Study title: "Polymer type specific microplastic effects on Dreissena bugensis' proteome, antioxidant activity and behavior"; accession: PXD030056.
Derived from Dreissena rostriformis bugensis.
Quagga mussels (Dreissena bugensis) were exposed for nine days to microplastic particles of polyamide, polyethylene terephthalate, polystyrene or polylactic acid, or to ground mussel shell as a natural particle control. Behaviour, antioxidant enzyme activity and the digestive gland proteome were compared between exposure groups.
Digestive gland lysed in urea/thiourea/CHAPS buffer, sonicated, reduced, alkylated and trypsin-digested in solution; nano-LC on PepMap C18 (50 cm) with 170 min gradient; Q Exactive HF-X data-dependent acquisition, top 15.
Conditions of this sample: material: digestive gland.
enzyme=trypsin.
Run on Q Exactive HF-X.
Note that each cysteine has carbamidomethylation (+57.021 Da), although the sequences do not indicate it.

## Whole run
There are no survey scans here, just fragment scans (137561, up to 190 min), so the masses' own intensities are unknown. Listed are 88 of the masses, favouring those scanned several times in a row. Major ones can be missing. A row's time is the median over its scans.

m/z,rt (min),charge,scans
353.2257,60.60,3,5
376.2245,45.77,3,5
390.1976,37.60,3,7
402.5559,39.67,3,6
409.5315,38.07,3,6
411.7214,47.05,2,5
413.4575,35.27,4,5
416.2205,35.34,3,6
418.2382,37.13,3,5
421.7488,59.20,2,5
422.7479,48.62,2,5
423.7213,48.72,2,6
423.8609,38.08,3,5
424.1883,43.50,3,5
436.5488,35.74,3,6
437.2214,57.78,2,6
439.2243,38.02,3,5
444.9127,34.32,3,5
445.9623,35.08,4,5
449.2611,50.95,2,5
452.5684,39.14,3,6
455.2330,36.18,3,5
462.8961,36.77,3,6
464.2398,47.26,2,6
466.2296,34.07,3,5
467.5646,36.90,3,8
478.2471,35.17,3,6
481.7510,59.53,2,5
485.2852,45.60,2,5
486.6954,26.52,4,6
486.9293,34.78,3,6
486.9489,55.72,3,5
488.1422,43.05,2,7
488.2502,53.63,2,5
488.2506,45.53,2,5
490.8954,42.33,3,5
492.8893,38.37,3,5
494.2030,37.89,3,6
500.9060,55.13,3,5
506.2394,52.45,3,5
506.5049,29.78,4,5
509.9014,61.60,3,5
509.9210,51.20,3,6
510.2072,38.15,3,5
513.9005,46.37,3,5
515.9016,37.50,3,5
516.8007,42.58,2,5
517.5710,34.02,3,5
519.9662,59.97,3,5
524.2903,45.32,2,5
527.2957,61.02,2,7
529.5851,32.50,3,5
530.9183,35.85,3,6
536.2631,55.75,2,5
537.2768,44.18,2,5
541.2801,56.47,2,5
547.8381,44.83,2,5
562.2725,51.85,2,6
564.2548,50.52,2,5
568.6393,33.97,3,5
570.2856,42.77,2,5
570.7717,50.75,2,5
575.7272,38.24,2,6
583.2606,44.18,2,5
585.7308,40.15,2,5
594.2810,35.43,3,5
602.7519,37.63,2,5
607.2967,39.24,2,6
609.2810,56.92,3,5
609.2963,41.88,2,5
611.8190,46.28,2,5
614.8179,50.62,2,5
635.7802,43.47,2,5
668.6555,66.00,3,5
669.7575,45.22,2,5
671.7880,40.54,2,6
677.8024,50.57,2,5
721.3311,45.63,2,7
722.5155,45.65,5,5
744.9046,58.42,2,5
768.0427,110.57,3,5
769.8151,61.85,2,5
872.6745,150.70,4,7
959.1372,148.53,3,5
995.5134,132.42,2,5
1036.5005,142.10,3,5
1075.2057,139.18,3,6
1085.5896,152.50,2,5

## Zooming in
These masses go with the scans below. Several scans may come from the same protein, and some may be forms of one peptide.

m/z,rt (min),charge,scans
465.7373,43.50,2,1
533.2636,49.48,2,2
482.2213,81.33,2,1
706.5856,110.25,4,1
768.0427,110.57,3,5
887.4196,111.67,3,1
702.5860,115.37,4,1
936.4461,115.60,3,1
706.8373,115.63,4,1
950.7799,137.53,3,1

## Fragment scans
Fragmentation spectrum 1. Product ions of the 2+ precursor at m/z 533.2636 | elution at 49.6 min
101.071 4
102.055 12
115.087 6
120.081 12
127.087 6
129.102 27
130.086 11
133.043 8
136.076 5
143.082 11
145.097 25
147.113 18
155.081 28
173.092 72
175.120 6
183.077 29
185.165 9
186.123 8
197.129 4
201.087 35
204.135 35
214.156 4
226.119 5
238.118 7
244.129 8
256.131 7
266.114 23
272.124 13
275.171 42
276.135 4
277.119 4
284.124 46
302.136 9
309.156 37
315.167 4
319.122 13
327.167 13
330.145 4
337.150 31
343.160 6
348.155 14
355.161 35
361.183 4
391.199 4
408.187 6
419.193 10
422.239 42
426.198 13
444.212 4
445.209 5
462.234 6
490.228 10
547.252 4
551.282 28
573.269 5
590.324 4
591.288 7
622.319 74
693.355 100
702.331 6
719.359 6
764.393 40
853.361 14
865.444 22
Identified fragments:
102.055	a1
115.087	internal AA-CO
120.081	immonium F
129.102	y1-H2O
130.086	y1-NH3
143.082	internal AA
147.113	y1
173.092	a2
183.077	b2-H2O
186.123	y2-H2O
201.087	b2
204.135	y2
226.119	internal ATA-H2O
244.129	internal ATA
272.124	internal AAE
275.171	y3
276.135	internal FAG
277.119	internal EF
284.124	b3-H2O
302.136	b3
315.167	internal ATAA
330.145	internal AEF-H2O
343.160	internal AAAE
348.155	internal AEF
355.161	b4-H2O
419.193	internal AAEF
422.239	y4
426.198	b5-H2O
444.212	b5
551.282	y5
622.319	y6
693.355	y7
764.393	y8
865.444	y9
Match: EATAAAEFAGK
Confidence: high, 99%
From: phosphoenolpyruvate carboxykinase (GTP) (DPMN_174514, A0A9D4E6I1, Dreissena polymorpha)

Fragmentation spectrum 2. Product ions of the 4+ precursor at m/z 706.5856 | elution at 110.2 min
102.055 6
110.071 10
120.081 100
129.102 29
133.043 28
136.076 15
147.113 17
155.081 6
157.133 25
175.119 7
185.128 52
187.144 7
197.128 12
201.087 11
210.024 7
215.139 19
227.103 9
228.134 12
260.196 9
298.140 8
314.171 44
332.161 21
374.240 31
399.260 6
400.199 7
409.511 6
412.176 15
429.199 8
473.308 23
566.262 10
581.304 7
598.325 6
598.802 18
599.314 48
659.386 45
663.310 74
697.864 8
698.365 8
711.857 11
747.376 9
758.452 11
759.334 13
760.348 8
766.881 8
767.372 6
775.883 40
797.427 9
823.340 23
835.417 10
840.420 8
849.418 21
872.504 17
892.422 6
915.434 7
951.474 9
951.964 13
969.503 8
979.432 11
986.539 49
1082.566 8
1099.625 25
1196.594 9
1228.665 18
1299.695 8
Identified fragments:
102.055	immonium E
110.071	immonium H
120.081	immonium F
129.102	y1-H2O
133.043	immonium C(cam)
147.113	y1
298.140	internal PEA
332.161	y6²⁺
412.176	y7²⁺
566.262	y5
598.802	b11²⁺
599.314	y6-CH4SO
663.310	y6
711.857	b13²⁺
747.376	b14²⁺
766.881	b15-H2O²⁺
767.372	b15-NH3²⁺
775.883	b15²⁺
823.340	y7
840.420	b16-H2O²⁺
849.418	b16²⁺
915.434	y9-CH4SO
951.474	b18²⁺
979.432	y9
1082.566	b10
1196.594	b11
Match: FDKDGVLHGINPEAGFFGVCPGTNM(+15.99)K
Confidence: fairly high, 90%
From: phosphoenolpyruvate carboxykinase (GTP) (DPMN_174514, A0A9D4E6I1, Dreissena polymorpha)
Looks chimeric with: IAEINNVWVNLK [z=2] - b2 185.128, y2 260.196, b3 314.171, y3 374.240, y4 473.308, y5 659.386, y6 758.452, y7 872.504, y8 986.539, y9 1099.625, y10 1228.665

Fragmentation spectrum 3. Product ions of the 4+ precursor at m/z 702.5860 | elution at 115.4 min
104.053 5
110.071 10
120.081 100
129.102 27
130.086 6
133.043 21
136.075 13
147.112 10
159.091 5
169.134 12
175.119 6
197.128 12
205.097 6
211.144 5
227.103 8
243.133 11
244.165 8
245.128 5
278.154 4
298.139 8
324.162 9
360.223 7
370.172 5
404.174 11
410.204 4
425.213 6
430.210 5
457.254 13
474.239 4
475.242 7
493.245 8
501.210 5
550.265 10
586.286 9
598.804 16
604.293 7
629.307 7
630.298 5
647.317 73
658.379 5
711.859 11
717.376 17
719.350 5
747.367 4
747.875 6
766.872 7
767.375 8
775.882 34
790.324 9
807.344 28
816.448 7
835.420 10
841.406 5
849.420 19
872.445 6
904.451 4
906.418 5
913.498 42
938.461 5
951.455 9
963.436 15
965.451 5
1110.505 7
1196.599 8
Relative to scan 2, the neutral mass is about 16.00 Da lighter. Recurring here: scan 2's b11, b11²⁺, b13²⁺, b14²⁺, b15²⁺, b16²⁺, b18²⁺ and y1. Shifted by that mass, divided by the ion's charge: that scan's y5 to 550.265, y6 to 647.317, y6²⁺ to 324.162, y7 to 807.344, y7²⁺ to 404.174.
Identified fragments:
104.053	immonium M
110.071	immonium H
120.081	immonium F
129.102	y1-H2O
130.086	y1-NH3
133.043	immonium C(cam)
147.112	y1
205.097	internal GF
227.103	internal PE
278.154	y2
298.139	internal PEA
324.162	y6²⁺
370.172	internal PGTN
404.174	y7²⁺
475.242	y4-H2O
493.245	y4
501.210	internal PGTNM
550.265	y5
598.804	b11²⁺
629.307	y6-H2O
630.298	y6-NH3
647.317	y6
711.859	b13²⁺
747.367	b14²⁺
747.875	b14²⁺ 13C
766.872	b15-H2O²⁺
767.375	b15-NH3²⁺
775.882	b15²⁺
790.324	y7-NH3
807.344	y7
849.420	b16²⁺
906.418	y8
951.455	b18²⁺
963.436	y9
1110.505	y10
1196.599	b11
Match: FDKDGVLHGINPEAGFFGVCPGTNMK
Confidence: high, 99%
From: phosphoenolpyruvate carboxykinase (GTP) (DPMN_174514, A0A9D4E6I1, Dreissena polymorpha)

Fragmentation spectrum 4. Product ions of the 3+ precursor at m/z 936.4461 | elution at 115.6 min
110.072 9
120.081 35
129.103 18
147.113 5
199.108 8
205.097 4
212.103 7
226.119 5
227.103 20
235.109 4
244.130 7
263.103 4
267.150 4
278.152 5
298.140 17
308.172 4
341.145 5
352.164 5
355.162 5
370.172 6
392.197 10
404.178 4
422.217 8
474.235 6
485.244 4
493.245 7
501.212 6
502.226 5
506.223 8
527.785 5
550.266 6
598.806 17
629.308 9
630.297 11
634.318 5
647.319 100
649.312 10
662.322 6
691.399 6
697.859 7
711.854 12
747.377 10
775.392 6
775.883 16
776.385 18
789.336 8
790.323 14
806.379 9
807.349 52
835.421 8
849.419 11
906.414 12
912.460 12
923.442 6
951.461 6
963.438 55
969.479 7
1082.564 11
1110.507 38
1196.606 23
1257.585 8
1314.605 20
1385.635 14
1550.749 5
Same neutral mass as scan 3, at another charge and at about the same time. The peaks in common include scan 3's y4, y5, y6, y7, y7²⁺, y8, y9 and y10.
Identified fragments:
110.072	immonium H
120.081	immonium F
129.103	y1-H2O
147.113	y1
199.108	internal PE-CO
205.097	internal GF
212.103	internal NP
227.103	internal PE
235.109	a2
244.130	internal DK
263.103	b2
278.152	y2
298.140	internal PEA
308.172	internal LHG
341.145	internal NPE
352.164	internal GFF
355.162	internal PEAG
370.172	internal PGTN
392.197	y3
404.178	y7²⁺
422.217	internal HGIN
485.244	b9²⁺
493.245	y4
501.212	internal PGTNM
502.226	internal PEAGF
506.223	b4
550.266	y5
598.806	b11²⁺
629.308	y6-H2O
630.297	y6-NH3
647.319	y6
711.854	b13²⁺
747.377	b14²⁺
775.392	b7
775.883	b15²⁺
776.385	b15²⁺ 13C
789.336	y7-H2O
790.323	y7-NH3
807.349	y7
849.419	b16²⁺
906.414	y8
912.460	b8
951.461	b18²⁺
963.438	y9
969.479	b9
1082.564	b10
1110.507	y10
1196.606	b11
1257.585	y11
1314.605	y12
1385.635	y13
1550.749	b15
Match: FDKDGVLHGINPEAGFFGVCPGTNMK
Confidence: high, 99%
From: phosphoenolpyruvate carboxykinase (GTP) (DPMN_174514, A0A9D4E6I1, Dreissena polymorpha)

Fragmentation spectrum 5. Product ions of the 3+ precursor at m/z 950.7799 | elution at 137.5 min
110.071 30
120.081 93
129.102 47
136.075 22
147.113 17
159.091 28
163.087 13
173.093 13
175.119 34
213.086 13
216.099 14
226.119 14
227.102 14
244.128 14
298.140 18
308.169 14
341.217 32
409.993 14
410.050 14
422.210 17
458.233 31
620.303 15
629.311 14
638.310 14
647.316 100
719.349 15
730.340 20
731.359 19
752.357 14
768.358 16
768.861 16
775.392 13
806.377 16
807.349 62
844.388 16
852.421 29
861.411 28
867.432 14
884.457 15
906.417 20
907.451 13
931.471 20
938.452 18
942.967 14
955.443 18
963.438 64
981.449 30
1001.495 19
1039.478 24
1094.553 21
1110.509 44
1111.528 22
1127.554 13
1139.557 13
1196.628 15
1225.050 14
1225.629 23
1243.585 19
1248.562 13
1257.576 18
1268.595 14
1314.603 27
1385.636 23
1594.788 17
Identified fragments: -
Match: none found

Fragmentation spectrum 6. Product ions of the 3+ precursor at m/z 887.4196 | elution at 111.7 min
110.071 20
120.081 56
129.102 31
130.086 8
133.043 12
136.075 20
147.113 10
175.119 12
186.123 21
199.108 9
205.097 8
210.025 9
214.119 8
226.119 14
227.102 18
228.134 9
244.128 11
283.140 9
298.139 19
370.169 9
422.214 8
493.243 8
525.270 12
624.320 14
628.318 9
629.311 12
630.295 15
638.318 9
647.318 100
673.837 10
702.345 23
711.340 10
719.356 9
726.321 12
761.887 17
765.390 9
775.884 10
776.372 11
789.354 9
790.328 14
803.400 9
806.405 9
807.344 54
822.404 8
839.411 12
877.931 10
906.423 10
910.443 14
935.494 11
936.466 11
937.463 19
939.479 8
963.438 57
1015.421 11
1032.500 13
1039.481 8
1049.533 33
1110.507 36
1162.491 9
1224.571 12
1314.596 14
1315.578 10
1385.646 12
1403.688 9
Against scan 3, the neutral mass is about 147.08 Da lighter. Shared peaks include scan 3's y1, y4, y6, y7, y8, y9 and y10. Shifted by that mass, divided by the ion's charge: scan 3's b11 to 1049.533 (b10 here), b11²⁺ to 525.270 (b10²⁺ here), b13²⁺ to 638.318 (b12²⁺ here), b14²⁺ to 673.837 (b13²⁺ here), b15²⁺ to 702.345 (b14²⁺ here).
Identified fragments:
110.071	immonium H
120.081	immonium F
129.102	y1-H2O
130.086	y1-NH3
133.043	immonium C(cam)
147.113	y1
205.097	internal GF
226.119	b2-H2O
227.102	b2-NH3
228.134	internal IN
244.128	b2
298.139	internal PEA
370.169	internal PGTN
422.214	internal HGIN
493.243	y4
525.270	b10²⁺
629.311	y6-H2O
630.295	y6-NH3
638.318	b12²⁺
647.318	y6
673.837	b13²⁺
702.345	b14²⁺
765.390	b7
775.884	b15²⁺
790.328	y7-NH3
807.344	y7
822.404	b8
877.931	b17²⁺
906.423	y8
935.494	b9
963.438	y9
1032.500	b10-NH3
1049.533	b10
1110.507	y10
1314.596	y12
1385.646	y13
1403.688	b14
Match: DKDGVLHGINPEAGFFGVCPGTNMK
Confidence: high, 99%
From: phosphoenolpyruvate carboxykinase (GTP) (DPMN_174514, A0A9D4E6I1, Dreissena polymorpha)

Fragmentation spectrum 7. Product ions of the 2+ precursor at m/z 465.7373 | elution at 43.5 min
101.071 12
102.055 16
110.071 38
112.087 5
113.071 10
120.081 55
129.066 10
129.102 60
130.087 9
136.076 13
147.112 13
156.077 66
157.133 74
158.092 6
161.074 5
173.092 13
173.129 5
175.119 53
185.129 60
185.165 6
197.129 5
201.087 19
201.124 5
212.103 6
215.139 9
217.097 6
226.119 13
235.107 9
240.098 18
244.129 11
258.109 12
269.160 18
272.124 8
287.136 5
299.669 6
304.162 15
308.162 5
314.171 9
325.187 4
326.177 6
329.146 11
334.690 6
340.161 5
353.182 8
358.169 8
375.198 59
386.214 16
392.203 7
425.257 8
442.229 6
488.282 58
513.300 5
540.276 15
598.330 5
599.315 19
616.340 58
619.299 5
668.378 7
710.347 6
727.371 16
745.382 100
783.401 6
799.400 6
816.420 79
Identified fragments:
110.071	immonium H
120.081	immonium F
156.077	y1
235.107	a2
269.160	y2
326.177	y6-NH3²⁺
334.690	y6²⁺
392.203	y7²⁺
425.257	y4
540.276	y5
668.378	y6
783.401	y7
Match: FDKDGVLH
Confidence: fairly high, 85%
From: phosphoenolpyruvate carboxykinase (GTP) (DPMN_174514, A0A9D4E6I1, Dreissena polymorpha)

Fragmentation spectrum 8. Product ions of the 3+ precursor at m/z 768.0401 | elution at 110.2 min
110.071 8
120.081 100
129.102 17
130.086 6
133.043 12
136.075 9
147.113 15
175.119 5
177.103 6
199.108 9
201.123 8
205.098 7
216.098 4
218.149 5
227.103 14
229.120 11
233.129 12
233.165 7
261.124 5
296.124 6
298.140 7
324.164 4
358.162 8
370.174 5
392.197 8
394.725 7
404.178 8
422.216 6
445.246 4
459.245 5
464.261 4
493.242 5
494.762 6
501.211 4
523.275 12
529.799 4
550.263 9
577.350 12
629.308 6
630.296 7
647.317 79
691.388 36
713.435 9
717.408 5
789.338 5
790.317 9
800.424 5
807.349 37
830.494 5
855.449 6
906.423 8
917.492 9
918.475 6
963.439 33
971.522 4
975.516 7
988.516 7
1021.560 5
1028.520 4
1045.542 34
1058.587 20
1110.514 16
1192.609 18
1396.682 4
Compared with scan 6, this peptide measures about 358.14 Da lighter. The peaks in common include scan 6's y1, y4, y6, y7, y8, y9 and y10. Shifted by that mass, divided by the ion's charge: that scan's b8 to 464.261 (b5 here), b9 to 577.350 (b6 here), b10 to 691.388 (b7 here), b12²⁺ to 459.245 (b9²⁺ here), b13²⁺ to 494.762 (b10²⁺ here).
Identified fragments:
110.071	immonium H
120.081	immonium F
129.102	a2
130.086	y1-NH3
133.043	immonium C(cam)
147.113	y1
177.103	internal GF-CO
199.108	internal PE-CO
205.098	internal GF
216.098	internal TN
227.103	internal PE
261.124	y2-NH3
298.140	internal PEA
324.164	y6²⁺
370.174	internal PGTN
392.197	y3
394.725	b8²⁺
404.178	y7²⁺
422.216	internal HGIN
459.245	b9²⁺
464.261	b5
493.242	y4
494.762	b10²⁺
501.211	internal PGTNM
523.275	b11²⁺
550.263	y5
577.350	b6
629.308	y6-H2O
630.296	y6-NH3
647.317	y6
691.388	b7
789.338	y7-H2O
790.317	y7-NH3
807.349	y7
906.423	y8
917.492	b9
963.439	y9
988.516	b10
1028.520	b11-NH3
1045.542	b11
1110.514	y10
1192.609	b12
Match: GVLHGINPEAGFFGVCPGTNMK
Confidence: high, 99%
From: phosphoenolpyruvate carboxykinase (GTP) (DPMN_174514, A0A9D4E6I1, Dreissena polymorpha)

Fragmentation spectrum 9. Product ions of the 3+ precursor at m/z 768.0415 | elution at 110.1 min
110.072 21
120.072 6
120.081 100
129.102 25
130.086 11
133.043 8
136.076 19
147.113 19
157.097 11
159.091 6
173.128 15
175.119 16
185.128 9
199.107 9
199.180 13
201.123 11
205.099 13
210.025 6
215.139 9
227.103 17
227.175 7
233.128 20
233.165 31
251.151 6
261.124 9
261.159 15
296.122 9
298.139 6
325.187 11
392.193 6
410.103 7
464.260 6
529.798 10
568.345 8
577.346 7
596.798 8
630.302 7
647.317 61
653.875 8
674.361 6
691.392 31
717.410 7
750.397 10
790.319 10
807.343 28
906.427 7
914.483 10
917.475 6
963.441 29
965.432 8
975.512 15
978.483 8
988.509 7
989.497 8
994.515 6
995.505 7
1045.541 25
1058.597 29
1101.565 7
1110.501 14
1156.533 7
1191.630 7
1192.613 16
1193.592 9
The same precursor as scan 8 and at about the same time. Shared peaks include that scan's b12, y1, y3, y6, y7, y8, y9 and y10.
Identified fragments:
110.072	immonium H
120.081	immonium F
129.102	a2
130.086	y1-NH3
133.043	immonium C(cam)
147.113	y1
157.097	b2
199.107	internal PE-CO
205.099	internal GF
227.103	internal PE
251.151	internal LH
261.124	y2-NH3
298.139	internal PEA
325.187	internal INP
392.193	y3
464.260	b5
577.346	b6
596.798	b12²⁺
630.302	y6-NH3
647.317	y6
674.361	b7-NH3
691.392	b7
790.319	y7-NH3
807.343	y7
906.427	y8
917.475	b9
963.441	y9
988.509	b10
1045.541	b11
1110.501	y10
1192.613	b12
Match: GVLHGINPEAGFFGVCPGTNMK
Confidence: high, 99%
From: phosphoenolpyruvate carboxykinase (GTP) (DPMN_174514, A0A9D4E6I1, Dreissena polymorpha)

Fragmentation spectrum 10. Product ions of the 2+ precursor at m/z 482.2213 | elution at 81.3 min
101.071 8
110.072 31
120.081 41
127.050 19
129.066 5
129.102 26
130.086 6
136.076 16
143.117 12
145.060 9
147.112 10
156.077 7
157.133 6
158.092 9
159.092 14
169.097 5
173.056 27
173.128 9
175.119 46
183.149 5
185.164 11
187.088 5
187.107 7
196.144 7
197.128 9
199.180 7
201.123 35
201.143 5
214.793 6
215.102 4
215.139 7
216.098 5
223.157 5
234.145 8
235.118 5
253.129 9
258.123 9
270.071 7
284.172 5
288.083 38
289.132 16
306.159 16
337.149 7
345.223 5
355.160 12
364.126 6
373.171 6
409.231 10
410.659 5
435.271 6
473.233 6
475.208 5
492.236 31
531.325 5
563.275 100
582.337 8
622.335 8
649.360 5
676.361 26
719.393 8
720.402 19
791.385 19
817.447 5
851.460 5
Identified fragments:
145.060	a2
158.092	y1-NH3
159.092	immonium W
173.056	b2
175.119	y1
258.123	internal AW
270.071	b3-H2O
288.083	b3
289.132	y2-NH3
306.159	y2
475.208	y3-NH3
492.236	y3
563.275	y4
676.361	y5
791.385	y6
Match: GDDIAWMR
Confidence: high, 99%
From: phosphoenolpyruvate carboxykinase (GTP) (DPMN_174514, A0A9D4E6I1, Dreissena polymorpha)

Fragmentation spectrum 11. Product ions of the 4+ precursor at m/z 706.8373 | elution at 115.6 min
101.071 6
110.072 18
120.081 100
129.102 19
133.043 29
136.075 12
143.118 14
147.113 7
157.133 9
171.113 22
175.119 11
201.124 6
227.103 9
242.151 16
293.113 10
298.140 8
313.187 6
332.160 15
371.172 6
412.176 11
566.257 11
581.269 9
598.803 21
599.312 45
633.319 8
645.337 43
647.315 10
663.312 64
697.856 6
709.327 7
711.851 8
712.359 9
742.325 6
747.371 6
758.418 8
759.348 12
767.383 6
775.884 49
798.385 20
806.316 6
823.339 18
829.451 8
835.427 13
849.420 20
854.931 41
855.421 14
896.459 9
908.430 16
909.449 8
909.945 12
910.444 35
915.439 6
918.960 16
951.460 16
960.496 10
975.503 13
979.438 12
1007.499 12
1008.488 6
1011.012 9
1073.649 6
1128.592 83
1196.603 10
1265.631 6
Identified fragments:
110.072	immonium H
120.081	immonium F
129.102	y1-H2O
133.043	immonium C(cam)
147.113	y1
298.140	internal PEA
332.160	y6²⁺
412.176	y7²⁺
566.257	y5
598.803	b11²⁺
599.312	y6-CH4SO
663.312	y6
711.851	b13²⁺
712.359	b13²⁺ 13C
747.371	b14²⁺
759.348	y7-CH4SO
775.884	b15²⁺
806.316	y7-NH3
823.339	y7
849.420	b16²⁺
915.439	y9-CH4SO
951.460	b18²⁺
979.438	y9
1196.603	b11
Match: FDKDGVLHGINPEAGFFGVCPGTNM(+15.99)K as its M+1 isotope
Confidence: medium, 75%
Other possibilities: FDKDGVLHGINPEAGFFGVCP(+15.99)GTNMK as its M+1 isotope [very low, 15%]
From: phosphoenolpyruvate carboxykinase (GTP) (DPMN_174514, A0A9D4E6I1, Dreissena polymorpha)

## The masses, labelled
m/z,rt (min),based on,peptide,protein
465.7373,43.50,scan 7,FDKDGVLH,phosphoenolpyruvate carboxykinase (GTP) (A0A9D4E6I1)
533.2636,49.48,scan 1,EATAAAEFAGK,phosphoenolpyruvate carboxykinase (GTP) (A0A9D4E6I1)
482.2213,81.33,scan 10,GDDIAWMR,phosphoenolpyruvate carboxykinase (GTP) (A0A9D4E6I1)
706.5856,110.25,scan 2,FDKDGVLHGINPEAGFFGVCPGTNM(+15.99)K,phosphoenolpyruvate carboxykinase (GTP) (A0A9D4E6I1)
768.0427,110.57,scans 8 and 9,GVLHGINPEAGFFGVCPGTNMK,phosphoenolpyruvate carboxykinase (GTP) (A0A9D4E6I1)
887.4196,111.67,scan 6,DKDGVLHGINPEAGFFGVCPGTNMK,phosphoenolpyruvate carboxykinase (GTP) (A0A9D4E6I1)
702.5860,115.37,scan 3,FDKDGVLHGINPEAGFFGVCPGTNMK,phosphoenolpyruvate carboxykinase (GTP) (A0A9D4E6I1)
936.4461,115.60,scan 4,FDKDGVLHGINPEAGFFGVCPGTNMK,phosphoenolpyruvate carboxykinase (GTP) (A0A9D4E6I1)
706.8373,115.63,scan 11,FDKDGVLHGINPEAGFFGVCPGTNM(+15.99)K as its M+1 isotope (site uncertain),phosphoenolpyruvate carboxykinase (GTP) (A0A9D4E6I1)
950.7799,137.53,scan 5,no label,-

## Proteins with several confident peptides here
- Scans 1, 2, 3, 4, 6, 7, 8, 9, 10 and 11: 6 peptides of phosphoenolpyruvate carboxykinase (GTP) (DPMN_174514, A0A9D4E6I1, Dreissena polymorpha). These scans cover residues 330-363 and 484-494 of its 650 residues.